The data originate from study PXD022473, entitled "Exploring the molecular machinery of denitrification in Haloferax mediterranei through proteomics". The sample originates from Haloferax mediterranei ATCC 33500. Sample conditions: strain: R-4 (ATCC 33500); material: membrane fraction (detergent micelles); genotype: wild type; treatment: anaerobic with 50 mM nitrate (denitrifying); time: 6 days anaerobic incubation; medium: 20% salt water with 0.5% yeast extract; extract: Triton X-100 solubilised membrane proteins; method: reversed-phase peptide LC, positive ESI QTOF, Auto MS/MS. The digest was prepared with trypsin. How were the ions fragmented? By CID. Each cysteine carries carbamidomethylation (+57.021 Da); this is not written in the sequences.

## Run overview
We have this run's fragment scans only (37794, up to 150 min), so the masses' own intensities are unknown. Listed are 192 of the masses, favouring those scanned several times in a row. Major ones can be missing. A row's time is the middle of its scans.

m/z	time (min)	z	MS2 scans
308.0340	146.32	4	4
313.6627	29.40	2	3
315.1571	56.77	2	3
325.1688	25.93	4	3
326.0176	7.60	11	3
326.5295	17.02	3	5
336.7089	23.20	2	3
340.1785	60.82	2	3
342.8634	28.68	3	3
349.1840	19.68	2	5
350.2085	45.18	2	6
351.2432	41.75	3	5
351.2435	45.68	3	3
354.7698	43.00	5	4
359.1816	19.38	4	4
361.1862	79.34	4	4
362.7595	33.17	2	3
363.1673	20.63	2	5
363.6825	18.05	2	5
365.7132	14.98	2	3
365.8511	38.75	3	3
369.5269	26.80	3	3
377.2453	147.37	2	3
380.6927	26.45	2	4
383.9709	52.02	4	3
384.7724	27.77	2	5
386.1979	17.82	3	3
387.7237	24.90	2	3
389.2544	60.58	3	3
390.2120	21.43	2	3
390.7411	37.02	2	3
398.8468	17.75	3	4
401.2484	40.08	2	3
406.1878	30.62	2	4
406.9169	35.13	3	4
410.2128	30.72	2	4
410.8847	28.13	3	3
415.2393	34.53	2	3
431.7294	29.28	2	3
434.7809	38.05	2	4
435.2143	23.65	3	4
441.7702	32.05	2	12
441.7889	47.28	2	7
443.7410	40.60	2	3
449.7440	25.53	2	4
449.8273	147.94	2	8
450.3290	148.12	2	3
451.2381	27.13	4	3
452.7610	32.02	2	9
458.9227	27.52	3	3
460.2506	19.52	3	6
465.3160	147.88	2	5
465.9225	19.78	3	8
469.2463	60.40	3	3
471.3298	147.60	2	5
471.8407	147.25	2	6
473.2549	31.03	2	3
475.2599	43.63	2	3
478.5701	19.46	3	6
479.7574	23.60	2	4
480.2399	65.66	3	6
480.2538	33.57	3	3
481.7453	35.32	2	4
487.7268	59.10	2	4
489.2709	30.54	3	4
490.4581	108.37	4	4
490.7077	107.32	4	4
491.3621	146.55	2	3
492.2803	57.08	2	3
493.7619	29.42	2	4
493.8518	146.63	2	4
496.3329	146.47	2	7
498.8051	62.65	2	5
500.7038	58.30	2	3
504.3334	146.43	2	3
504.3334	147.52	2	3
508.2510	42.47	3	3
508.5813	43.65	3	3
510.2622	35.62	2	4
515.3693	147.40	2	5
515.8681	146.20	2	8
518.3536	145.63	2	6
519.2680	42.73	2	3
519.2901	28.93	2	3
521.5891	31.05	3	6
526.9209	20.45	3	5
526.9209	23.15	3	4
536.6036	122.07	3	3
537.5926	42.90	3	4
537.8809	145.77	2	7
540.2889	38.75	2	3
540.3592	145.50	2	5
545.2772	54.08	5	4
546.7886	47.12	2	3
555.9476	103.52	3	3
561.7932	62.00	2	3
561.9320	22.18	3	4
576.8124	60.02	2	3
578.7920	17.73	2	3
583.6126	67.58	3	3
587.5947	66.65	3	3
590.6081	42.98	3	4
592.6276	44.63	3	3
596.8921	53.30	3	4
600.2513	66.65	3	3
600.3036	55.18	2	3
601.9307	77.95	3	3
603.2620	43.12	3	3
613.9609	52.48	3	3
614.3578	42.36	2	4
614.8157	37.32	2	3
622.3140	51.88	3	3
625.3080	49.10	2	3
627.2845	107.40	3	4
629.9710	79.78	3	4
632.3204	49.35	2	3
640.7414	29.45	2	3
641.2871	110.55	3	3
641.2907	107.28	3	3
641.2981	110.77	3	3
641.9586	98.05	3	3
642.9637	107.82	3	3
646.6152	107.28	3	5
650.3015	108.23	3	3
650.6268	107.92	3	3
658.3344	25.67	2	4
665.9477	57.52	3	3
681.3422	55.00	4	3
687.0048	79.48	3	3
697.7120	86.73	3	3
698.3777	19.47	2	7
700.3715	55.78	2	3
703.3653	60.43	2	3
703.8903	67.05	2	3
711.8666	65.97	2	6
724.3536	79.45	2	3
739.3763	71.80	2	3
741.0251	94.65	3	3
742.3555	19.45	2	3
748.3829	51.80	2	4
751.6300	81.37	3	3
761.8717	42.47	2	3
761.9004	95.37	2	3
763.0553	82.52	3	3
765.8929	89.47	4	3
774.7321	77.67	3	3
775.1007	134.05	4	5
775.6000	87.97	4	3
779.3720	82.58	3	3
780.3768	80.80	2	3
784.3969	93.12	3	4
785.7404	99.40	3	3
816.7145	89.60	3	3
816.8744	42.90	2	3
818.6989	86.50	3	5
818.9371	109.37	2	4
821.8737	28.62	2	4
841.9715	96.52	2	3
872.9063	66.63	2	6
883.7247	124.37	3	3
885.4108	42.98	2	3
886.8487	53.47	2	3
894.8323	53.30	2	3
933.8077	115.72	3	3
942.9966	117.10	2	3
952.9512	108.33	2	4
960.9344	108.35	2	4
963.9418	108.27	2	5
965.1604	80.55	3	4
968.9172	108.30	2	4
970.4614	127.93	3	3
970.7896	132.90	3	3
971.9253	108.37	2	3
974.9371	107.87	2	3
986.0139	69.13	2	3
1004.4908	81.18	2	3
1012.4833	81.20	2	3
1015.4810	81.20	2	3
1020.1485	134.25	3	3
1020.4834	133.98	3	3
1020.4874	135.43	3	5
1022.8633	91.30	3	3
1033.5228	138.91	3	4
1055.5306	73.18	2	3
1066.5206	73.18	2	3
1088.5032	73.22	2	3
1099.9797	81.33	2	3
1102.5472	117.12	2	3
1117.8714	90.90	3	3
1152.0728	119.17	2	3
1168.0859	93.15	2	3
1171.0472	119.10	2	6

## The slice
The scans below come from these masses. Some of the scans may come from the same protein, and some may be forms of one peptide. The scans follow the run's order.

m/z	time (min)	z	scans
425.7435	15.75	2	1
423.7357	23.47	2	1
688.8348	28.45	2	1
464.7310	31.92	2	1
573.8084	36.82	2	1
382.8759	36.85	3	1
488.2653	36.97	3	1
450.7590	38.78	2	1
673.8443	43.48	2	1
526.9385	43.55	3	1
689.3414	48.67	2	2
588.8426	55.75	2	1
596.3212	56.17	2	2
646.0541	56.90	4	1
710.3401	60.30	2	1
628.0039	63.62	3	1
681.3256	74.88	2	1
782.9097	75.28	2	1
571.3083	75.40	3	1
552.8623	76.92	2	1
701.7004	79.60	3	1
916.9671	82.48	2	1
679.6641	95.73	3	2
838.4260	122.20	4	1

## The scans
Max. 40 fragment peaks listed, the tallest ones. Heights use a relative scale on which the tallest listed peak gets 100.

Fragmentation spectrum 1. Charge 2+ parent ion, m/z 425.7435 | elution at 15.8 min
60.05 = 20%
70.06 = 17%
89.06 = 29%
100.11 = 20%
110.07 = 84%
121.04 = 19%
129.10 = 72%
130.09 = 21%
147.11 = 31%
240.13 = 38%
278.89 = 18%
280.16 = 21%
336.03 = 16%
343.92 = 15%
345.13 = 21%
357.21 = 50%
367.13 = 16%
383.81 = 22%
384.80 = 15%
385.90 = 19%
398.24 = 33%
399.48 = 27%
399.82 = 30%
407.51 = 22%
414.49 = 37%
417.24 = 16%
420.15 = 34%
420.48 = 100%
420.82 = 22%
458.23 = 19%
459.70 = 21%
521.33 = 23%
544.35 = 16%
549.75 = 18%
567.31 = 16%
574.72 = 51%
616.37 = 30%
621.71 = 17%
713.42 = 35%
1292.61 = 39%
What it could be: {"HPIQIDK": "highly likely, 95%"}
Source protein: Copper-containing nitrite reductase (sufI, I3R1X4)
Peaks accounted for:
60.05 = 20% ?
70.06 = 17% imm(P)
89.06 = 29% ?
100.11 = 20% ?
110.07 = 84% imm(H)
121.04 = 19% ?
129.10 = 72% y1-H2O
130.09 = 21% y1-NH3
147.11 = 31% y1
240.13 = 38% ?
278.89 = 18% ?
280.16 = 21% ?
336.03 = 16% ?
343.92 = 15% ?
345.13 = 21% ?
357.21 = 50% y6^2
367.13 = 16% ?
383.81 = 22% ?
384.80 = 15% ?
385.90 = 19% ?
398.24 = 33% ?
399.48 = 27% ?
399.82 = 30% ?
407.51 = 22% ?
414.49 = 37% ?
417.24 = 16% ?
420.15 = 34% ?
420.48 = 100% ?
420.82 = 22% ?
458.23 = 19% ?
459.70 = 21% ?
521.33 = 23% ?
544.35 = 16% ?
549.75 = 18% ?
567.31 = 16% ?
574.72 = 51% ?
616.37 = 30% y5
621.71 = 17% ?
713.42 = 35% y6
1292.61 = 39% ?

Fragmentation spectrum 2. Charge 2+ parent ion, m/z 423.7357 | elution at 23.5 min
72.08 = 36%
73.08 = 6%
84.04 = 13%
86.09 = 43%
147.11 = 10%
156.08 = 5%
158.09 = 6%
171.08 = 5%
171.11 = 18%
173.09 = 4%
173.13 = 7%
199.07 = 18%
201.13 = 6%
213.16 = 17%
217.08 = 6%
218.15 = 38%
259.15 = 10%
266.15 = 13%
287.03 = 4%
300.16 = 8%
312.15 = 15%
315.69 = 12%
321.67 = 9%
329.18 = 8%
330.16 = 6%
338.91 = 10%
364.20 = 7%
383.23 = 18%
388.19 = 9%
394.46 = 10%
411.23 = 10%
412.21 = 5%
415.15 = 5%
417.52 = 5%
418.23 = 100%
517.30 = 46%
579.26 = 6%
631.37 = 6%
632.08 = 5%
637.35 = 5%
What it could be: {"ESLVAEAK": "almost certain, 98%"}
Source protein: Copper-containing nitrite reductase (sufI, I3R1X4)
Peaks accounted for:
72.08 = 36% imm(V)
73.08 = 6% imm(V) iso1
84.04 = 13% imm(E-H2O)
86.09 = 43% imm(L/I)
147.11 = 10% y1
156.08 = 5% ?
158.09 = 6% ?
171.08 = 5% ?
171.11 = 18% internal VA
173.09 = 4% ?
173.13 = 7% ?
199.07 = 18% b2-H2O
201.13 = 6% ?
213.16 = 17% internal LV
217.08 = 6% b2
218.15 = 38% y2
259.15 = 10% ?
266.15 = 13% ?
287.03 = 4% ?
300.16 = 8% ?
312.15 = 15% b3-H2O
315.69 = 12% y6^2
321.67 = 9% ?
329.18 = 8% y3-H2O
330.16 = 6% b3
338.91 = 10% ?
364.20 = 7% ?
383.23 = 18% ?
388.19 = 9% ?
394.46 = 10% ?
411.23 = 10% b4-H2O
412.21 = 5% ?
415.15 = 5% ?
417.52 = 5% ?
418.23 = 100% y4
517.30 = 46% y5
579.26 = 6% ?
631.37 = 6% ?
632.08 = 5% ?
637.35 = 5% ?

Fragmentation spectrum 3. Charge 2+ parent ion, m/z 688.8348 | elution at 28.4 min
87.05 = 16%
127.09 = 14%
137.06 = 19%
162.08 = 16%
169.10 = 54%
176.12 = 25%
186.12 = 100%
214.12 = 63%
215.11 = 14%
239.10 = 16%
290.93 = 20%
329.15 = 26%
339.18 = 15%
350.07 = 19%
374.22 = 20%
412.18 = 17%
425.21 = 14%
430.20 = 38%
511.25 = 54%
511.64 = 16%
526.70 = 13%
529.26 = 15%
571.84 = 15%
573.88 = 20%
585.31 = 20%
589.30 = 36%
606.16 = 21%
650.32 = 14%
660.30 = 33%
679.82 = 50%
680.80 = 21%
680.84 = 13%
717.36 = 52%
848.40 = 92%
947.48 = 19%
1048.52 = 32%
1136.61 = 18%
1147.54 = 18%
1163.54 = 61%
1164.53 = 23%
What it could be: {"NVDTVMQSQAQR": "almost certain, 99%"}
Source protein: Copper-containing nitrite reductase (sufI, I3R1X4)
Peaks accounted for:
87.05 = 16% a1
127.09 = 14% ?
137.06 = 19% ?
162.08 = 16% ?
169.10 = 54% ?
176.12 = 25% ?
186.12 = 100% a2
214.12 = 63% b2
215.11 = 14% ?
239.10 = 16% ?
290.93 = 20% ?
329.15 = 26% b3
339.18 = 15% ?
350.07 = 19% ?
374.22 = 20% y3
412.18 = 17% b4-H2O
425.21 = 14% ?
430.20 = 38% b4
511.25 = 54% b5-H2O
511.64 = 16% ?
526.70 = 13% ?
529.26 = 15% b5
571.84 = 15% ?
573.88 = 20% ?
585.31 = 20% ?
589.30 = 36% y5
606.16 = 21% ?
650.32 = 14% ?
660.30 = 33% b6
679.82 = 50% prec-H2O^2
680.80 = 21% ?
680.84 = 13% ?
717.36 = 52% y6
848.40 = 92% y7
947.48 = 19% y8
1048.52 = 32% y9
1136.61 = 18% ?
1147.54 = 18% ?
1163.54 = 61% y10
1164.53 = 23% ?

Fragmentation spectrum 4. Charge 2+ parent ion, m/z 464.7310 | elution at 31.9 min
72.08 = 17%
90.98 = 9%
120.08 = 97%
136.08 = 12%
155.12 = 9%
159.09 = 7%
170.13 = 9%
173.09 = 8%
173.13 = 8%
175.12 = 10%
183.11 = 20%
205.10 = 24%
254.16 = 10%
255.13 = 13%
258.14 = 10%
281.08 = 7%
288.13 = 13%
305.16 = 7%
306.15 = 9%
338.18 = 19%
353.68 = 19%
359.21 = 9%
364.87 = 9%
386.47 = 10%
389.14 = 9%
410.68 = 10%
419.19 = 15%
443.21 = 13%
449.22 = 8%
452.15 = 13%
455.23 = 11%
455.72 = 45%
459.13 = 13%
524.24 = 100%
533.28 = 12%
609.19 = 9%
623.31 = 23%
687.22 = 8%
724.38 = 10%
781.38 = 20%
What it could be: {"FGTVGEYR": "almost certain, 99%"}
Source protein: Copper-containing nitrite reductase (sufI, I3R1X4)
Peaks accounted for:
72.08 = 17% imm(V)
90.98 = 9% ?
120.08 = 97% imm(F)
136.08 = 12% imm(Y)
155.12 = 9% ?
159.09 = 7% ?
170.13 = 9% ?
173.09 = 8% ?
173.13 = 8% ?
175.12 = 10% ?
183.11 = 20% ?
205.10 = 24% b2
254.16 = 10% ?
255.13 = 13% ?
258.14 = 10% internal GTV
281.08 = 7% ?
288.13 = 13% b3-H2O
305.16 = 7% ?
306.15 = 9% ?
338.18 = 19% y2
353.68 = 19% y6-H2O^2
359.21 = 9% ?
364.87 = 9% ?
386.47 = 10% ?
389.14 = 9% ?
410.68 = 10% ?
419.19 = 15% ?
443.21 = 13% ?
449.22 = 8% ?
452.15 = 13% ?
455.23 = 11% ?
455.72 = 45% prec-H2O^2
459.13 = 13% ?
524.24 = 100% y4
533.28 = 12% ?
609.19 = 9% ?
623.31 = 23% y5
687.22 = 8% ?
724.38 = 10% ?
781.38 = 20% y7

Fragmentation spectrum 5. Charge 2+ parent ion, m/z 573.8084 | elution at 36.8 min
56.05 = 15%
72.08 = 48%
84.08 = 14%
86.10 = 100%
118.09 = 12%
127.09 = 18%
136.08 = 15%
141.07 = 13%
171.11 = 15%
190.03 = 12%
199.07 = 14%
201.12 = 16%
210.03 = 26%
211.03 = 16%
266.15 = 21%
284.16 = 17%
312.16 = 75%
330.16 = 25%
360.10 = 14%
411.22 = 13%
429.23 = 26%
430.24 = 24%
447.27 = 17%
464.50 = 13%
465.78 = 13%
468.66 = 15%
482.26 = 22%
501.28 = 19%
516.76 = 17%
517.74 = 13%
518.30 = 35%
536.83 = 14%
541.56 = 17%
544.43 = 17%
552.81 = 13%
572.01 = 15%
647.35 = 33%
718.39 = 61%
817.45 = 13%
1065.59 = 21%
Against scan 2, this peptide measures about 300.15 Da heavier. Shared peaks include that scan's b3. Shifted by that mass, divided by the ion's charge: scan 2's y1 to 447.27 (y3 here), y2 to 518.30 (y4 here), y4 to 718.39 (y6 here), y5 to 817.45 (y7 here), y6^2 to 465.78 (y8^2 here).
What it could be: {"ESLVAEAK[Carbamyl]TR": "highly likely, 85%"}
Source protein: Copper-containing nitrite reductase (sufI, I3R1X4)
Peaks accounted for:
56.05 = 15% ?
72.08 = 48% imm(V)
84.08 = 14% ?
86.10 = 100% imm(L/I)
118.09 = 12% ?
127.09 = 18% ?
136.08 = 15% ?
141.07 = 13% ?
171.11 = 15% internal VA
190.03 = 12% ?
199.07 = 14% b2-H2O
201.12 = 16% internal SL
210.03 = 26% ?
211.03 = 16% ?
266.15 = 21% ?
284.16 = 17% ?
312.16 = 75% b3-H2O
330.16 = 25% b3
360.10 = 14% ?
411.22 = 13% b4-H2O
429.23 = 26% b4
430.24 = 24% y3-NH3
447.27 = 17% y3
464.50 = 13% ?
465.78 = 13% y8^2
468.66 = 15% ?
482.26 = 22% b5-H2O
501.28 = 19% y4-NH3
516.76 = 17% ?
517.74 = 13% ?
518.30 = 35% y4
536.83 = 14% ?
541.56 = 17% ?
544.43 = 17% ?
552.81 = 13% ?
572.01 = 15% ?
647.35 = 33% y5
718.39 = 61% y6
817.45 = 13% y7
1065.59 = 21% ?

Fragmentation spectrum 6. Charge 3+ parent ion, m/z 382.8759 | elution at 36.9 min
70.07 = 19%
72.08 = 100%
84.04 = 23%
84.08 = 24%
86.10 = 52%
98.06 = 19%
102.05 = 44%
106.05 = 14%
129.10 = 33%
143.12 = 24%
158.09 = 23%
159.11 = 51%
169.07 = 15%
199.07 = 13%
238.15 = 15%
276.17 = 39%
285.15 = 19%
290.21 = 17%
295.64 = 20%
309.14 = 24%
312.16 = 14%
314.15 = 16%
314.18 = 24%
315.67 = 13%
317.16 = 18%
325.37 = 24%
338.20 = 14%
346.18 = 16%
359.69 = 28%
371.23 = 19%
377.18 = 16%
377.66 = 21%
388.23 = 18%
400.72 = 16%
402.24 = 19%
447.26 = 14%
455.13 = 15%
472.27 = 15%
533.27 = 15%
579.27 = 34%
What it could be: no reliable match

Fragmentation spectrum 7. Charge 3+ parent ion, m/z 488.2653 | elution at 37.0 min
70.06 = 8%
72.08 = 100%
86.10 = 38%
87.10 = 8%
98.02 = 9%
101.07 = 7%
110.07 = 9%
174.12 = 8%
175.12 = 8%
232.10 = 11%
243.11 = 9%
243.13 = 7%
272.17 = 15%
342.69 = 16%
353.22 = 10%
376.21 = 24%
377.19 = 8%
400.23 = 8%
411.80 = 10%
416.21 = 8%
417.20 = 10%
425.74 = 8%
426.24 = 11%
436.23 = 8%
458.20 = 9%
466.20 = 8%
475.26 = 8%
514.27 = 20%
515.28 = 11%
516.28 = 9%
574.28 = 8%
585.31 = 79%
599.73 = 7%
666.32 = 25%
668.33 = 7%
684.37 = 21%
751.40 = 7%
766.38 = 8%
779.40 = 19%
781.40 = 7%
What it could be: {"LDGHSVGIVANQPR": "almost certain, 99%"}
Source protein: Propionyl-CoA carboxylase, carboxyltransferase subunit (pccB, I3R7F1)
Peaks accounted for:
70.06 = 8% imm(P)
72.08 = 100% imm(V)
86.10 = 38% imm(L/I)
87.10 = 8% imm(L/I) iso1
98.02 = 9% ?
101.07 = 7% ?
110.07 = 9% imm(H)
174.12 = 8% ?
175.12 = 8% y1
232.10 = 11% ?
243.11 = 9% ?
243.13 = 7% ?
272.17 = 15% y2
342.69 = 16% y6^2
353.22 = 10% ?
376.21 = 24% ?
377.19 = 8% ?
400.23 = 8% y3
411.80 = 10% ?
416.21 = 8% ?
417.20 = 10% ?
425.74 = 8% ?
426.24 = 11% ?
436.23 = 8% ?
458.20 = 9% ?
466.20 = 8% ?
475.26 = 8% b10^2
514.27 = 20% y4
515.28 = 11% ?
516.28 = 9% ?
574.28 = 8% ?
585.31 = 79% y5
599.73 = 7% ?
666.32 = 25% b7
668.33 = 7% ?
684.37 = 21% y6
751.40 = 7% ?
766.38 = 8% ?
779.40 = 19% b8
781.40 = 7% ?

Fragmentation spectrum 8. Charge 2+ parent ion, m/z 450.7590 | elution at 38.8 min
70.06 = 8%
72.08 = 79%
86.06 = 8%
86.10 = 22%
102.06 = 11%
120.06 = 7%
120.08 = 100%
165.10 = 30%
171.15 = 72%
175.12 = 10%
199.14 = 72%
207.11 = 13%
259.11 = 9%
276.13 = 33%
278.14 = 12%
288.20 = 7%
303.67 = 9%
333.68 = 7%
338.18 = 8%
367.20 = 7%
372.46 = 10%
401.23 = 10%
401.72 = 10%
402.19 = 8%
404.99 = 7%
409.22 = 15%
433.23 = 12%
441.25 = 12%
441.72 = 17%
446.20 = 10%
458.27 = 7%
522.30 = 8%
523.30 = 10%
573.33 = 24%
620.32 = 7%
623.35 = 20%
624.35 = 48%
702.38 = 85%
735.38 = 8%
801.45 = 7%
What it could be: {"VVEGDLIR": "highly likely, 95%"}
Source protein: Copper-containing nitrite reductase (sufI, I3R1X4)
Peaks accounted for:
70.06 = 8% ?
72.08 = 79% imm(V)
86.06 = 8% ?
86.10 = 22% imm(L/I)
102.06 = 11% imm(E)
120.06 = 7% ?
120.08 = 100% ?
165.10 = 30% ?
171.15 = 72% a2
175.12 = 10% y1
199.14 = 72% b2
207.11 = 13% ?
259.11 = 9% ?
276.13 = 33% ?
278.14 = 12% ?
288.20 = 7% y2
303.67 = 9% ?
333.68 = 7% ?
338.18 = 8% ?
367.20 = 7% b4-H2O
372.46 = 10% ?
401.23 = 10% y7^2
401.72 = 10% ?
402.19 = 8% ?
404.99 = 7% ?
409.22 = 15% ?
433.23 = 12% ?
441.25 = 12% ?
441.72 = 17% ?
446.20 = 10% ?
458.27 = 7% ?
522.30 = 8% ?
523.30 = 10% ?
573.33 = 24% y5
620.32 = 7% ?
623.35 = 20% ?
624.35 = 48% ?
702.38 = 85% y6
735.38 = 8% ?
801.45 = 7% y7

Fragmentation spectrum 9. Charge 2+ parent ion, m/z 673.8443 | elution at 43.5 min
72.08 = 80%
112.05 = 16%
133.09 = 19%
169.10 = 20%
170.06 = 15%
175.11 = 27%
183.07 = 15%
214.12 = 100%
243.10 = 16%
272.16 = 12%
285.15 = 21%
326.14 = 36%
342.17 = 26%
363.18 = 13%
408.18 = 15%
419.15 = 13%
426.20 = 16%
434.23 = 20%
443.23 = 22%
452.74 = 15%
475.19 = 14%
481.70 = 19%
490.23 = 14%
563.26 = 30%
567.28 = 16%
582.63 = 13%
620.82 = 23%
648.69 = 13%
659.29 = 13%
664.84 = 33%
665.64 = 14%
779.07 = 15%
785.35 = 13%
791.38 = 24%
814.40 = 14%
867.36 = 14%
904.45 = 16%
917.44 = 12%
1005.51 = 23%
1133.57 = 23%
What it could be: {"VNAGTLDIEASEK": "almost certain, 99%"}
Source protein: Propionyl-CoA carboxylase, carboxyltransferase subunit (pccB, I3R7F1)
Peaks accounted for:
72.08 = 80% imm(V)
112.05 = 16% ?
133.09 = 19% ?
169.10 = 20% ?
170.06 = 15% ?
175.11 = 27% ?
183.07 = 15% ?
214.12 = 100% b2
243.10 = 16% ?
272.16 = 12% ?
285.15 = 21% b3
326.14 = 36% ?
342.17 = 26% ?
363.18 = 13% y3
408.18 = 15% ?
419.15 = 13% ?
426.20 = 16% b5-NH3
434.23 = 20% y4
443.23 = 22% b5
452.74 = 15% y8^2
475.19 = 14% ?
481.70 = 19% ?
490.23 = 14% ?
563.26 = 30% y5
567.28 = 16% y11^2
582.63 = 13% ?
620.82 = 23% ?
648.69 = 13% ?
659.29 = 13% ?
664.84 = 33% prec-H2O^2
665.64 = 14% ?
779.07 = 15% ?
785.35 = 13% ?
791.38 = 24% y7
814.40 = 14% ?
867.36 = 14% ?
904.45 = 16% y8
917.44 = 12% ?
1005.51 = 23% y9
1133.57 = 23% y11

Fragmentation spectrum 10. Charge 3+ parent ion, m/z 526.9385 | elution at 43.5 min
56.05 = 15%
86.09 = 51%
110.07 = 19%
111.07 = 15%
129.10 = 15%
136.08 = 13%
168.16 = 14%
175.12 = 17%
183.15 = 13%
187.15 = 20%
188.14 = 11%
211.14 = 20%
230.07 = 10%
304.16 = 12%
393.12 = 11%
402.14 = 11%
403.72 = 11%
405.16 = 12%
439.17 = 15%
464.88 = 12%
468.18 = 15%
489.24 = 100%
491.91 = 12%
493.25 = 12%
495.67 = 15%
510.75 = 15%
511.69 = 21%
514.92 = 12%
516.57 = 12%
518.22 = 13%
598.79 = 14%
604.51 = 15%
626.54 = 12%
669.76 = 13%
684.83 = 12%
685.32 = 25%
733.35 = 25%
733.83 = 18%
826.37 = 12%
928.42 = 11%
What it could be: {"LPGDGVITGHGEVDGR": "highly likely, 90%"}
Source protein: Propionyl-CoA carboxylase, carboxyltransferase subunit (pccB, I3R7F1)
Peaks accounted for:
56.05 = 15% ?
86.09 = 51% imm(L/I)
110.07 = 19% imm(H)
111.07 = 15% ?
129.10 = 15% ?
136.08 = 13% ?
168.16 = 14% ?
175.12 = 17% y1
183.15 = 13% a2
187.15 = 20% ?
188.14 = 11% ?
211.14 = 20% b2
230.07 = 10% ?
304.16 = 12% ?
393.12 = 11% ?
402.14 = 11% ?
403.72 = 11% ?
405.16 = 12% ?
439.17 = 15% ?
464.88 = 12% ?
468.18 = 15% ?
489.24 = 100% y15^3
491.91 = 12% ?
493.25 = 12% ?
495.67 = 15% ?
510.75 = 15% ?
511.69 = 21% ?
514.92 = 12% ?
516.57 = 12% ?
518.22 = 13% ?
598.79 = 14% y12^2
604.51 = 15% ?
626.54 = 12% ?
669.76 = 13% ?
684.83 = 12% y14^2
685.32 = 25% ?
733.35 = 25% y15^2
733.83 = 18% ?
826.37 = 12% y8
928.42 = 11% ?

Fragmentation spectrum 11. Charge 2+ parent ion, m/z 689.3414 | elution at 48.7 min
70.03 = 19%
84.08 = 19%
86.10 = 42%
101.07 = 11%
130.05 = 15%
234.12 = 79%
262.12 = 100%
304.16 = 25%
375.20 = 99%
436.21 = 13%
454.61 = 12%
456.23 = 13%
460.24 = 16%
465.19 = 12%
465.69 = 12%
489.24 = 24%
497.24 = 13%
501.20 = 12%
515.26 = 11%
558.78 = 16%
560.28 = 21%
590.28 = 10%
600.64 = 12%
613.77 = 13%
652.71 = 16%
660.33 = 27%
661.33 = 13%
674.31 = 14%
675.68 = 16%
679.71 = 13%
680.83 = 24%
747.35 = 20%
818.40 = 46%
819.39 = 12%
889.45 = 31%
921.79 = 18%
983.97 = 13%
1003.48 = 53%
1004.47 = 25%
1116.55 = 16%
What it could be: {"NFINAASAEGVER": "almost certain, 99%"}
Source protein: NAD-dependent epimerase/dehydratase family protein (nolA_2, I3R0T6)
Peaks accounted for:
70.03 = 19% ?
84.08 = 19% ?
86.10 = 42% imm(L/I)
101.07 = 11% ?
130.05 = 15% ?
234.12 = 79% a2
262.12 = 100% b2
304.16 = 25% y2
375.20 = 99% b3
436.21 = 13% y9-H2O^2
454.61 = 12% ?
456.23 = 13% ?
460.24 = 16% ?
465.19 = 12% ?
465.69 = 12% ?
489.24 = 24% b4
497.24 = 13% ?
501.20 = 12% ?
515.26 = 11% ?
558.78 = 16% y11^2
560.28 = 21% b5
590.28 = 10% ?
600.64 = 12% ?
613.77 = 13% ?
652.71 = 16% ?
660.33 = 27% y6
661.33 = 13% ?
674.31 = 14% ?
675.68 = 16% ?
679.71 = 13% ?
680.83 = 24% prec-NH3^2
747.35 = 20% y7
818.40 = 46% y8
819.39 = 12% ?
889.45 = 31% y9
921.79 = 18% ?
983.97 = 13% ?
1003.48 = 53% y10
1004.47 = 25% ?
1116.55 = 16% y11

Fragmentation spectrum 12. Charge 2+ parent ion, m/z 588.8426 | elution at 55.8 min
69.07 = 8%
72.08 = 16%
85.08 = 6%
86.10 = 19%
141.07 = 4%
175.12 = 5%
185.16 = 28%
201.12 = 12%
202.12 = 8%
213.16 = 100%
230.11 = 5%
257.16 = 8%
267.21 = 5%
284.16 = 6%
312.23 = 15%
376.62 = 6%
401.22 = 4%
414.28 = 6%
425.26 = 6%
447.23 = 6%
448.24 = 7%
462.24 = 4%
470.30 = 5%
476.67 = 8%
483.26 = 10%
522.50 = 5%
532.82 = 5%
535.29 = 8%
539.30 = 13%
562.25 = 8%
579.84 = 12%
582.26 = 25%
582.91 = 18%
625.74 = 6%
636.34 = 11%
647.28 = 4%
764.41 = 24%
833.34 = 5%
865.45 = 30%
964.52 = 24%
What it could be: {"VLVTGATGFVGR": "almost certain, 99%"}
Source protein: NAD-dependent epimerase/dehydratase family protein (nolA_2, I3R0T6)
Peaks accounted for:
69.07 = 8% ?
72.08 = 16% imm(V)
85.08 = 6% ?
86.10 = 19% imm(L/I)
141.07 = 4% ?
175.12 = 5% y1
185.16 = 28% a2
201.12 = 12% internal VT
202.12 = 8% ?
213.16 = 100% b2
230.11 = 5% internal TGA
257.16 = 8% ?
267.21 = 5% ?
284.16 = 6% ?
312.23 = 15% b3
376.62 = 6% ?
401.22 = 4% ?
414.28 = 6% ?
425.26 = 6% ?
447.23 = 6% ?
448.24 = 7% ?
462.24 = 4% ?
470.30 = 5% b5
476.67 = 8% ?
483.26 = 10% ?
522.50 = 5% ?
532.82 = 5% ?
535.29 = 8% y5
539.30 = 13% y11^2
562.25 = 8% ?
579.84 = 12% prec-H2O^2
582.26 = 25% ?
582.91 = 18% ?
625.74 = 6% ?
636.34 = 11% y6
647.28 = 4% ?
764.41 = 24% y8
833.34 = 5% ?
865.45 = 30% y9
964.52 = 24% y10

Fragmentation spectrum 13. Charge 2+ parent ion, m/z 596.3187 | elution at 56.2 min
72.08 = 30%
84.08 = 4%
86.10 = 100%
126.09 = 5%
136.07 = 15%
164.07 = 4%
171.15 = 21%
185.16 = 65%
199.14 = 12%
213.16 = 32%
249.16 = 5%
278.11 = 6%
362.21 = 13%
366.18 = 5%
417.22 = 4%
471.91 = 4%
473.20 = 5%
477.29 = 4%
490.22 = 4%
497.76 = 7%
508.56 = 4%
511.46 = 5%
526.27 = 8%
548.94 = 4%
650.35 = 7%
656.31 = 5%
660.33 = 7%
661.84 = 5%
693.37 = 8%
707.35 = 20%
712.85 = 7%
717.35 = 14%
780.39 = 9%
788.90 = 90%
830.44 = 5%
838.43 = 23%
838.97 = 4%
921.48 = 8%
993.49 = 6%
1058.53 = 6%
What it could be: {"VVYLGGLGEER": "highly likely, 90%"}
Source protein: NAD-dependent epimerase/dehydratase family protein (nolA_2, I3R0T6)
Peaks accounted for:
72.08 = 30% imm(V)
84.08 = 4% ?
86.10 = 100% imm(L/I)
126.09 = 5% ?
136.07 = 15% imm(Y)
164.07 = 4% ?
171.15 = 21% a2
185.16 = 65% ?
199.14 = 12% b2
213.16 = 32% ?
249.16 = 5% ?
278.11 = 6% ?
362.21 = 13% b3
366.18 = 5% ?
417.22 = 4% ?
471.91 = 4% ?
473.20 = 5% y4-NH3
477.29 = 4% ?
490.22 = 4% y4
497.76 = 7% ?
508.56 = 4% ?
511.46 = 5% ?
526.27 = 8% ?
548.94 = 4% ?
650.35 = 7% ?
656.31 = 5% ?
660.33 = 7% y6
661.84 = 5% ?
693.37 = 8% ?
707.35 = 20% ?
712.85 = 7% ?
717.35 = 14% y7
780.39 = 9% ?
788.90 = 90% ?
830.44 = 5% y8
838.43 = 23% ?
838.97 = 4% ?
921.48 = 8% ?
993.49 = 6% y9
1058.53 = 6% ?

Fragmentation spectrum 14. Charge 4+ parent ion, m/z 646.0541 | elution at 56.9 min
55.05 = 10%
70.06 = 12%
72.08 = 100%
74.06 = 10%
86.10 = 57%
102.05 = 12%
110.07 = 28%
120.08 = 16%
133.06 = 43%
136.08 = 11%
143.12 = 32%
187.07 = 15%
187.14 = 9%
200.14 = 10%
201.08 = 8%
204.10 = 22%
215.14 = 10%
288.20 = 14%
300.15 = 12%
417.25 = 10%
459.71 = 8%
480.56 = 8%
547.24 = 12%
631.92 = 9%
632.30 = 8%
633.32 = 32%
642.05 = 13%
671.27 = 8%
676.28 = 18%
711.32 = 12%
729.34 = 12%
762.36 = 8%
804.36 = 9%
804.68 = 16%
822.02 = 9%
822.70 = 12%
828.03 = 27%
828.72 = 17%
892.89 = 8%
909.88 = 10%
What it could be: {"VADRPEEYCEFHSSQITDELR": "highly likely, 90%"}
Source protein: Copper-containing nitrite reductase (sufI, I3R1X4)
Peaks accounted for:
55.05 = 10% ?
70.06 = 12% imm(P)
72.08 = 100% imm(V)
74.06 = 10% imm(T)
86.10 = 57% imm(L/I)
102.05 = 12% imm(E)
110.07 = 28% imm(H)
120.08 = 16% imm(F)
133.06 = 43% ?
136.08 = 11% imm(Y)
143.12 = 32% a2
187.07 = 15% ?
187.14 = 9% internal IT-CO
200.14 = 10% ?
201.08 = 8% ?
204.10 = 22% ?
215.14 = 10% internal IT
288.20 = 14% y2
300.15 = 12% ?
417.25 = 10% y3
459.71 = 8% ?
480.56 = 8% ?
547.24 = 12% ?
631.92 = 9% ?
632.30 = 8% ?
633.32 = 32% y5
642.05 = 13% ?
671.27 = 8% ?
676.28 = 18% ?
711.32 = 12% ?
729.34 = 12% ?
762.36 = 8% ?
804.36 = 9% y19^3
804.68 = 16% y19^3 iso1
822.02 = 9% ?
822.70 = 12% ?
828.03 = 27% y20^3
828.72 = 17% ?
892.89 = 8% y14^2
909.88 = 10% b15-NH3^2

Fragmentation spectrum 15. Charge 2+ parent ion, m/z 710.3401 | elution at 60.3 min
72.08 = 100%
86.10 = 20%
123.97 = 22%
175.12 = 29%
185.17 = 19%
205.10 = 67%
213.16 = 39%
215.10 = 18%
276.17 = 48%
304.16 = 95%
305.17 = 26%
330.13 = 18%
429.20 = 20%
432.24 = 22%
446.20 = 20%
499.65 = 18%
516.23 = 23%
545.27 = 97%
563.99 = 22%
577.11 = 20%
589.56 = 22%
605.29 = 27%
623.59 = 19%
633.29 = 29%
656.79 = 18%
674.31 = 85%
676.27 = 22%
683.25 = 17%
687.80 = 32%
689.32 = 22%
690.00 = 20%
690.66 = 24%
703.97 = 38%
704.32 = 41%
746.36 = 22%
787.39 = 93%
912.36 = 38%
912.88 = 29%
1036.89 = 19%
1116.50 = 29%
What it could be: {"GFVDDVIEPGDTR": "almost certain, 99%"}
Source protein: Propionyl-CoA carboxylase, carboxyltransferase subunit (pccB, I3R7F1)
Peaks accounted for:
72.08 = 100% imm(V)
86.10 = 20% imm(L/I)
123.97 = 22% ?
175.12 = 29% y1
185.17 = 19% ?
205.10 = 67% b2
213.16 = 39% ?
215.10 = 18% internal VD
276.17 = 48% y2
304.16 = 95% b3
305.17 = 26% ?
330.13 = 18% internal VDD
429.20 = 20% ?
432.24 = 22% ?
446.20 = 20% ?
499.65 = 18% ?
516.23 = 23% ?
545.27 = 97% y5
563.99 = 22% ?
577.11 = 20% ?
589.56 = 22% ?
605.29 = 27% a6
623.59 = 19% ?
633.29 = 29% b6
656.79 = 18% ?
674.31 = 85% y6
676.27 = 22% ?
683.25 = 17% ?
687.80 = 32% ?
689.32 = 22% ?
690.00 = 20% ?
690.66 = 24% ?
703.97 = 38% ?
704.32 = 41% ?
746.36 = 22% b7
787.39 = 93% y7
912.36 = 38% ?
912.88 = 29% ?
1036.89 = 19% ?
1116.50 = 29% y10

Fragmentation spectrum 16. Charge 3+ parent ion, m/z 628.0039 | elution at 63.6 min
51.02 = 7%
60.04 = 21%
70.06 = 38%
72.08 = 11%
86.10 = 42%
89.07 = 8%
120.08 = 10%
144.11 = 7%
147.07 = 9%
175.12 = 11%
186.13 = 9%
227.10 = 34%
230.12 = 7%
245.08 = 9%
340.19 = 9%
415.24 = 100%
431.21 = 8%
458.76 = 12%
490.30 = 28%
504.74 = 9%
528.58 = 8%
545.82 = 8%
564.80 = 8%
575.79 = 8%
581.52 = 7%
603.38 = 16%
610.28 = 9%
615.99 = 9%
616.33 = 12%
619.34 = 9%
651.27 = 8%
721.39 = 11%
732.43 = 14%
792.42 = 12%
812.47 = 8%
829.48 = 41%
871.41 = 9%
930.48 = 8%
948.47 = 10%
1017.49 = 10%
What it could be: {"EVEHILASSSPELTTLR": "almost certain, 99%"}
Source protein: NAD-dependent epimerase/dehydratase family protein (nolA_2, I3R0T6)
Peaks accounted for:
51.02 = 7% ?
60.04 = 21% imm(S)
70.06 = 38% imm(P)
72.08 = 11% imm(V)
86.10 = 42% imm(L/I)
89.07 = 8% ?
120.08 = 10% ?
144.11 = 7% ?
147.07 = 9% ?
175.12 = 11% y1
186.13 = 9% ?
227.10 = 34% internal PE
230.12 = 7% ?
245.08 = 9% ?
340.19 = 9% internal PEL
415.24 = 100% y7^2
431.21 = 8% ?
458.76 = 12% y8^2
490.30 = 28% y4
504.74 = 9% ?
528.58 = 8% ?
545.82 = 8% ?
564.80 = 8% ?
575.79 = 8% b11^2
581.52 = 7% ?
603.38 = 16% y5
610.28 = 9% ?
615.99 = 9% ?
616.33 = 12% ?
619.34 = 9% ?
651.27 = 8% ?
721.39 = 11% b6
732.43 = 14% y6
792.42 = 12% b7
812.47 = 8% ?
829.48 = 41% y7
871.41 = 9% ?
930.48 = 8% ?
948.47 = 10% b9-H2O
1017.49 = 10% ?

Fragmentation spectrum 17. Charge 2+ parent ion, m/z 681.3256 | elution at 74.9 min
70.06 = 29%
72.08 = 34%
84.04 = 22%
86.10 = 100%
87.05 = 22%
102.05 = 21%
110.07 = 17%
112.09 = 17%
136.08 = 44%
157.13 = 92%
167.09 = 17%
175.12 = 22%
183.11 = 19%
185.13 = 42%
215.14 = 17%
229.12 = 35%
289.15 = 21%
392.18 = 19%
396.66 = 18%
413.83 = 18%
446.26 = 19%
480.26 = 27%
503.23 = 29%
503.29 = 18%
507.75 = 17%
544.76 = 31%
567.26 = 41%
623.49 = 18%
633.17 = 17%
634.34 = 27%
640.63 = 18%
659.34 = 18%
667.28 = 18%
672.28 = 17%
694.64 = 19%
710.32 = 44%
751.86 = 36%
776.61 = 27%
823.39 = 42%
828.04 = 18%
What it could be: {"IDYFLDDGTFR": "almost certain, 99%"}
Source protein: Propionyl-CoA carboxylase, carboxyltransferase subunit (pccB, I3R7F1)
Peaks accounted for:
70.06 = 29% ?
72.08 = 34% ?
84.04 = 22% ?
86.10 = 100% imm(L/I)
87.05 = 22% ?
102.05 = 21% ?
110.07 = 17% ?
112.09 = 17% imm(R-NH3)
136.08 = 44% imm(Y)
157.13 = 92% ?
167.09 = 17% ?
175.12 = 22% y1
183.11 = 19% ?
185.13 = 42% ?
215.14 = 17% ?
229.12 = 35% b2
289.15 = 21% ?
392.18 = 19% b3
396.66 = 18% ?
413.83 = 18% ?
446.26 = 19% ?
480.26 = 27% y4
503.23 = 29% ?
503.29 = 18% ?
507.75 = 17% ?
544.76 = 31% ?
567.26 = 41% y9^2
623.49 = 18% ?
633.17 = 17% ?
634.34 = 27% ?
640.63 = 18% ?
659.34 = 18% ?
667.28 = 18% ?
672.28 = 17% ?
694.64 = 19% ?
710.32 = 44% y6
751.86 = 36% ?
776.61 = 27% ?
823.39 = 42% y7
828.04 = 18% ?

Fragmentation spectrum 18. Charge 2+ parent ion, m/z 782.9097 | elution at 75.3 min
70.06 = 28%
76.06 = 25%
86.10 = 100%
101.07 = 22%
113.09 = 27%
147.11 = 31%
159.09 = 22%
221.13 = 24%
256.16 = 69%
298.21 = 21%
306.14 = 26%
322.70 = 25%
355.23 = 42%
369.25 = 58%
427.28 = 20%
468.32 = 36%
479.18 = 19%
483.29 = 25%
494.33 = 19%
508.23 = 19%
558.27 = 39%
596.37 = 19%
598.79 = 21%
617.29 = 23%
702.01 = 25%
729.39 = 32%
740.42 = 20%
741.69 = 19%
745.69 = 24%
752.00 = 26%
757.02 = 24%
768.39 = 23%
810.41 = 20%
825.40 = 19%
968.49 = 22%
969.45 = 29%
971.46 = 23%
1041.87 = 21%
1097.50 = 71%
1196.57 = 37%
What it could be: {"AAIIVGAGSASFDMVR": "highly likely, 90%"}
Source protein: NAD-dependent epimerase/dehydratase family protein (nolA_2, I3R0T6)
Peaks accounted for:
70.06 = 28% ?
76.06 = 25% ?
86.10 = 100% imm(L/I)
101.07 = 22% ?
113.09 = 27% ?
147.11 = 31% ?
159.09 = 22% ?
221.13 = 24% ?
256.16 = 69% b3
298.21 = 21% ?
306.14 = 26% internal ASF
322.70 = 25% ?
355.23 = 42% ?
369.25 = 58% b4
427.28 = 20% ?
468.32 = 36% b5
479.18 = 19% ?
483.29 = 25% ?
494.33 = 19% ?
508.23 = 19% ?
558.27 = 39% ?
596.37 = 19% b7
598.79 = 21% y12^2
617.29 = 23% ?
702.01 = 25% ?
729.39 = 32% ?
740.42 = 20% b9
741.69 = 19% ?
745.69 = 24% ?
752.00 = 26% ?
757.02 = 24% ?
768.39 = 23% ?
810.41 = 20% ?
825.40 = 19% y7
968.49 = 22% ?
969.45 = 29% y9
971.46 = 23% ?
1041.87 = 21% ?
1097.50 = 71% y11
1196.57 = 37% y12

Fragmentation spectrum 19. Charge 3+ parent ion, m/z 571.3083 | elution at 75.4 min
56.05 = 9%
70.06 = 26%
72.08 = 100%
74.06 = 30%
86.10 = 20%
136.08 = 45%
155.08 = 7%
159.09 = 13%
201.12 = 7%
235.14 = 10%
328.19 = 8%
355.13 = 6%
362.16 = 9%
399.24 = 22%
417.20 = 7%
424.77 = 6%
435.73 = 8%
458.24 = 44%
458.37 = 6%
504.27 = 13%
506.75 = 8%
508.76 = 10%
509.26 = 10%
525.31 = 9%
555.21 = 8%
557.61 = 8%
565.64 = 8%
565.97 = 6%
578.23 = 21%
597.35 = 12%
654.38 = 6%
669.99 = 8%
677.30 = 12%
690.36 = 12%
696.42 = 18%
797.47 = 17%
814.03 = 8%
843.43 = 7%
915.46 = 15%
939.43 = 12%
What it could be: {"RLPVMVTPQWVETR": "highly likely, 90%"}
Source protein: NAD-dependent epimerase/dehydratase family protein (nolA_2, I3R0T6)
Peaks accounted for:
56.05 = 9% ?
70.06 = 26% imm(P)
72.08 = 100% imm(V)
74.06 = 30% imm(T)
86.10 = 20% imm(L/I)
136.08 = 45% ?
155.08 = 7% ?
159.09 = 13% imm(W)
201.12 = 7% internal VT
235.14 = 10% ?
328.19 = 8% ?
355.13 = 6% ?
362.16 = 9% ?
399.24 = 22% b7^2
417.20 = 7% ?
424.77 = 6% ?
435.73 = 8% ?
458.24 = 44% y7^2
458.37 = 6% ?
504.27 = 13% y4
506.75 = 8% ?
508.76 = 10% y8^2
509.26 = 10% ?
525.31 = 9% ?
555.21 = 8% ?
557.61 = 8% ?
565.64 = 8% prec-NH3^3
565.97 = 6% ?
578.23 = 21% ?
597.35 = 12% b5
654.38 = 6% b11^2
669.99 = 8% ?
677.30 = 12% ?
690.36 = 12% y5
696.42 = 18% b6
797.47 = 17% b7
814.03 = 8% ?
843.43 = 7% ?
915.46 = 15% y7
939.43 = 12% ?

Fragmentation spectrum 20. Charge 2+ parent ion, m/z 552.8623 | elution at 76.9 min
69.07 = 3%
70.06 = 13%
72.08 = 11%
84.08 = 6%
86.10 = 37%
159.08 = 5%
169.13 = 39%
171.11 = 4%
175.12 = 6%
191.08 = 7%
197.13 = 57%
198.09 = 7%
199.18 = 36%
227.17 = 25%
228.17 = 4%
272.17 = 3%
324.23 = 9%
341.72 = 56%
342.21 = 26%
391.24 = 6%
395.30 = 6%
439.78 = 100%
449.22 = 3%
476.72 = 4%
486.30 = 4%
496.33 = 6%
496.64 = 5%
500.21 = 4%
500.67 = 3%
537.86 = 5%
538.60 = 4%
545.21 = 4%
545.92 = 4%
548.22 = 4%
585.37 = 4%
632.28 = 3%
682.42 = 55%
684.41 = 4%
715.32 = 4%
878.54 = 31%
What it could be: {"ILPVPVLTPR": "almost certain, 99%"}
Source protein: NAD-dependent epimerase/dehydratase family protein (nolA_2, I3R0T6)
Peaks accounted for:
69.07 = 3% ?
70.06 = 13% imm(P)
72.08 = 11% imm(V)
84.08 = 6% ?
86.10 = 37% imm(L/I)
159.08 = 5% ?
169.13 = 39% internal PV-CO
171.11 = 4% ?
175.12 = 6% y1
191.08 = 7% ?
197.13 = 57% internal PV
198.09 = 7% ?
199.18 = 36% a2
227.17 = 25% b2
228.17 = 4% ?
272.17 = 3% y2
324.23 = 9% b3
341.72 = 56% y6^2
342.21 = 26% ?
391.24 = 6% ?
395.30 = 6% ?
439.78 = 100% y8^2
449.22 = 3% ?
476.72 = 4% ?
486.30 = 4% y4
496.33 = 6% y9^2
496.64 = 5% ?
500.21 = 4% ?
500.67 = 3% ?
537.86 = 5% ?
538.60 = 4% ?
545.21 = 4% ?
545.92 = 4% ?
548.22 = 4% ?
585.37 = 4% y5
632.28 = 3% ?
682.42 = 55% y6
684.41 = 4% ?
715.32 = 4% ?
878.54 = 31% y8

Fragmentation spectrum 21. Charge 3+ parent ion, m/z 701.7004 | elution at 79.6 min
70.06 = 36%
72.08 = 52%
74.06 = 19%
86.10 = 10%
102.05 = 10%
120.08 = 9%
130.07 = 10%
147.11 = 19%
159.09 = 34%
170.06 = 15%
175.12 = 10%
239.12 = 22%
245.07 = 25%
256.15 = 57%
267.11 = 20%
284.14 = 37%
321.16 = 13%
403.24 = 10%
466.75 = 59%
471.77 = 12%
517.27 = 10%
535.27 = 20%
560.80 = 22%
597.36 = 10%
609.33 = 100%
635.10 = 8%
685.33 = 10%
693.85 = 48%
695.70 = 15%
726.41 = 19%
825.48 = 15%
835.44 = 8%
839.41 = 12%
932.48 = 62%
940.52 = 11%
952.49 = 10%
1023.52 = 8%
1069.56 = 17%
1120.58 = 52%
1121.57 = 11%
What it could be: {"IRDIVEVDETPFDVAVER isolated at M+1": "almost certain, 99%"}
Source protein: NAD-dependent epimerase/dehydratase family protein (nolA_2, I3R0T6)
Peaks accounted for:
70.06 = 36% imm(P)
72.08 = 52% imm(V)
74.06 = 19% imm(T)
86.10 = 10% imm(L/I)
102.05 = 10% ?
120.08 = 9% imm(F)
130.07 = 10% ?
147.11 = 19% ?
159.09 = 34% ?
170.06 = 15% ?
175.12 = 10% y1
239.12 = 22% ?
245.07 = 25% ?
256.15 = 57% ?
267.11 = 20% ?
284.14 = 37% ?
321.16 = 13% ?
403.24 = 10% y3
466.75 = 59% y8^2
471.77 = 12% ?
517.27 = 10% y9^2
535.27 = 20% b9^2
560.80 = 22% ?
597.36 = 10% b5
609.33 = 100% ?
635.10 = 8% ?
685.33 = 10% ?
693.85 = 48% ?
695.70 = 15% prec-NH3^3
726.41 = 19% b6
825.48 = 15% b7
835.44 = 8% y7
839.41 = 12% ?
932.48 = 62% y8
940.52 = 11% b8
952.49 = 10% ?
1023.52 = 8% ?
1069.56 = 17% b9
1120.58 = 52% ?
1121.57 = 11% ?

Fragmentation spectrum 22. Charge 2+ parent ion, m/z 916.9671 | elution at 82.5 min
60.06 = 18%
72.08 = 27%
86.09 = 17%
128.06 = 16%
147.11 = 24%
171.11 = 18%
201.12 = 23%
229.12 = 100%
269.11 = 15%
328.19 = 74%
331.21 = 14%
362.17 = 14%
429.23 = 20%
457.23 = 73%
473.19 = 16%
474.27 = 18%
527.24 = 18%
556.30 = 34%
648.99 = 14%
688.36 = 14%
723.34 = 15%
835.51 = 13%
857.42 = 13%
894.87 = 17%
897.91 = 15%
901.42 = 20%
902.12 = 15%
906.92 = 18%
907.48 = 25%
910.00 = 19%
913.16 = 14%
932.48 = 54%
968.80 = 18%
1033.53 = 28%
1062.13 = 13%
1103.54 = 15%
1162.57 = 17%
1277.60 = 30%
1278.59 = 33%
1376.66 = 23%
What it could be: {"DIVEVDETPFDVAVER": "highly likely, 90%"}
Source protein: NAD-dependent epimerase/dehydratase family protein (nolA_2, I3R0T6)
Peaks accounted for:
60.06 = 18% ?
72.08 = 27% imm(V)
86.09 = 17% imm(L/I)
128.06 = 16% ?
147.11 = 24% ?
171.11 = 18% internal VA
201.12 = 23% a2
229.12 = 100% b2
269.11 = 15% ?
328.19 = 74% b3
331.21 = 14% ?
362.17 = 14% internal FDV
429.23 = 20% a4
457.23 = 73% b4
473.19 = 16% internal EVDE
474.27 = 18% y4
527.24 = 18% ?
556.30 = 34% b5
648.99 = 14% ?
688.36 = 14% y6
723.34 = 15% ?
835.51 = 13% ?
857.42 = 13% ?
894.87 = 17% ?
897.91 = 15% ?
901.42 = 20% b8
902.12 = 15% ?
906.92 = 18% ?
907.48 = 25% ?
910.00 = 19% ?
913.16 = 14% ?
932.48 = 54% y8
968.80 = 18% ?
1033.53 = 28% y9
1062.13 = 13% ?
1103.54 = 15% ?
1162.57 = 17% y10
1277.60 = 30% y11
1278.59 = 33% y11 iso1
1376.66 = 23% y12

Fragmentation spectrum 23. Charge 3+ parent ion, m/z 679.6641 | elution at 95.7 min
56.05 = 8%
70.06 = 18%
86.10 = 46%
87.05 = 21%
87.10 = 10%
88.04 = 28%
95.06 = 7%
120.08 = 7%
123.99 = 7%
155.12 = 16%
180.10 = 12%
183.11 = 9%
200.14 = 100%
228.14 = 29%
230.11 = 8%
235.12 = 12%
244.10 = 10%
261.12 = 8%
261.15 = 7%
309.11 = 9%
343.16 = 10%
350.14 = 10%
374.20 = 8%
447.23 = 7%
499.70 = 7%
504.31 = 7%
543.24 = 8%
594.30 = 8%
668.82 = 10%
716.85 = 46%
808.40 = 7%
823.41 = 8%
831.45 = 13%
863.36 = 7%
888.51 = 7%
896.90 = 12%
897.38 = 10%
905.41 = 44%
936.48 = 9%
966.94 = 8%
What it could be: {"NLDFDPHDFLTQFNTGR": "highly likely, 90%"}
Source protein: Copper-containing nitrite reductase (sufI, I3R1X4)
Peaks accounted for:
56.05 = 8% ?
70.06 = 18% imm(P)
86.10 = 46% imm(L/I)
87.05 = 21% a1
87.10 = 10% ?
88.04 = 28% imm(D)
95.06 = 7% ?
120.08 = 7% imm(F)
123.99 = 7% ?
155.12 = 16% ?
180.10 = 12% ?
183.11 = 9% ?
200.14 = 100% a2
228.14 = 29% b2
230.11 = 8% ?
235.12 = 12% internal PH
244.10 = 10% ?
261.12 = 8% ?
261.15 = 7% ?
309.11 = 9% ?
343.16 = 10% b3
350.14 = 10% internal DPH
374.20 = 8% ?
447.23 = 7% y4
499.70 = 7% ?
504.31 = 7% ?
543.24 = 8% ?
594.30 = 8% y5
668.82 = 10% ?
716.85 = 46% y12^2
808.40 = 7% ?
823.41 = 8% y7
831.45 = 13% ?
863.36 = 7% ?
888.51 = 7% ?
896.90 = 12% y15-NH3^2
897.38 = 10% ?
905.41 = 44% y15^2
936.48 = 9% y8
966.94 = 8% ?

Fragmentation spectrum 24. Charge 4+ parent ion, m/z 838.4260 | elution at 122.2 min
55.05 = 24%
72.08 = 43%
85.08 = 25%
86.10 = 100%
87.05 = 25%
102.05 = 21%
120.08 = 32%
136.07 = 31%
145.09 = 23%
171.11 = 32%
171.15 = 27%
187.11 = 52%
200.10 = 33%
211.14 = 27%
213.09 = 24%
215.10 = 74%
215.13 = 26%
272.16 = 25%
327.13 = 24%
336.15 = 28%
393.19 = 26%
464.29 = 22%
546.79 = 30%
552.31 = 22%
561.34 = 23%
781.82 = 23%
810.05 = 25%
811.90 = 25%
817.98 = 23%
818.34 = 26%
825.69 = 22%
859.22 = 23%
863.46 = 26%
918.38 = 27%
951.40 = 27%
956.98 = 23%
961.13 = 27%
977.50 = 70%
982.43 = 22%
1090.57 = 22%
What it could be: {"DVVAYLVGVLDHPETAGETYEIGGPDVLTYR isolated at M+2": "about even, 60%"}
Source protein: NAD-dependent epimerase/dehydratase family protein (nolA_2, I3R0T6), if the peptide is right
Peaks accounted for:
55.05 = 24% ?
72.08 = 43% imm(V)
85.08 = 25% ?
86.10 = 100% imm(L/I)
87.05 = 25% ?
102.05 = 21% imm(E)
120.08 = 32% ?
136.07 = 31% imm(Y)
145.09 = 23% ?
171.11 = 32% ?
171.15 = 27% ?
187.11 = 52% a2
200.10 = 33% ?
211.14 = 27% ?
213.09 = 24% ?
215.10 = 74% b2
215.13 = 26% ?
272.16 = 25% ?
327.13 = 24% ?
336.15 = 28% ?
393.19 = 26% ?
464.29 = 22% ?
546.79 = 30% ?
552.31 = 22% y4
561.34 = 23% ?
781.82 = 23% ?
810.05 = 25% ?
811.90 = 25% ?
817.98 = 23% ?
818.34 = 26% ?
825.69 = 22% ?
859.22 = 23% ?
863.46 = 26% y7
918.38 = 27% ?
951.40 = 27% ?
956.98 = 23% ?
961.13 = 27% ?
977.50 = 70% y9
982.43 = 22% ?
1090.57 = 22% y10

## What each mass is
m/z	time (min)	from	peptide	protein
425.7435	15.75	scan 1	HPIQIDK	sufI
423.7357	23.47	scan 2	ESLVAEAK	sufI
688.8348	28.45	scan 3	NVDTVMQSQAQR	sufI
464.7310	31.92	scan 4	FGTVGEYR	sufI
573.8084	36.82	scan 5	ESLVAEAK[Carbamyl]TR	sufI
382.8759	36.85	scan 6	not assigned	-
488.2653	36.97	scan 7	LDGHSVGIVANQPR	pccB
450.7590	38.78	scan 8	VVEGDLIR	sufI
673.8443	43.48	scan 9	VNAGTLDIEASEK	pccB
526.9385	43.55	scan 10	LPGDGVITGHGEVDGR	pccB
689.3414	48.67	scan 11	NFINAASAEGVER	NAD-dependent epimerase/dehydratase family protein (I3R0T6)
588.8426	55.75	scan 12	VLVTGATGFVGR	NAD-dependent epimerase/dehydratase family protein (I3R0T6)
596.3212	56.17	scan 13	VVYLGGLGEER	NAD-dependent epimerase/dehydratase family protein (I3R0T6)
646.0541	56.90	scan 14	VADRPEEYCEFHSSQITDELR	sufI
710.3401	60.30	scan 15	GFVDDVIEPGDTR	pccB
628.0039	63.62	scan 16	EVEHILASSSPELTTLR	NAD-dependent epimerase/dehydratase family protein (I3R0T6)
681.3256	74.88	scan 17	IDYFLDDGTFR	pccB
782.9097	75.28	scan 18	AAIIVGAGSASFDMVR	NAD-dependent epimerase/dehydratase family protein (I3R0T6)
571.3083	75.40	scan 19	RLPVMVTPQWVETR	NAD-dependent epimerase/dehydratase family protein (I3R0T6)
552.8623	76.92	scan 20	ILPVPVLTPR	NAD-dependent epimerase/dehydratase family protein (I3R0T6)
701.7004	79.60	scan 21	IRDIVEVDETPFDVAVER isolated at M+1	NAD-dependent epimerase/dehydratase family protein (I3R0T6)
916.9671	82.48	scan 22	DIVEVDETPFDVAVER	NAD-dependent epimerase/dehydratase family protein (I3R0T6)
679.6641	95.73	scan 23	NLDFDPHDFLTQFNTGR	sufI
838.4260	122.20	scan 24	DVVAYLVGVLDHPETAGETYEIGGPDVLTYR isolated at M+2 (uncertain)	NAD-dependent epimerase/dehydratase family protein (I3R0T6), if the peptide is right

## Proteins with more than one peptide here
- Scans 1, 2, 3, 4, 5, 8, 14 and 23: 8 peptides of Copper-containing nitrite reductase (sufI, I3R1X4). These scans cover residues 70-94, 148-155, 238-268, 326-332 and 374-385 of its 421 residues.
- Scans 7, 9, 10, 15 and 17: 5 peptides of Propionyl-CoA carboxylase, carboxyltransferase subunit (pccB, I3R7F1). These scans cover residues 41-51, 71-86, 316-342 and 477-489 of its 516 residues.
- Scans 11, 12, 13, 16, 18, 19, 20, 21 and 22: 9 peptides of NAD-dependent epimerase/dehydratase family protein (nolA_2, I3R0T6). These scans cover residues 3-14, 89-112, 124-156, 161-174, 228-237 and 272-289 of its 310 residues. Scan 24 may belong here too.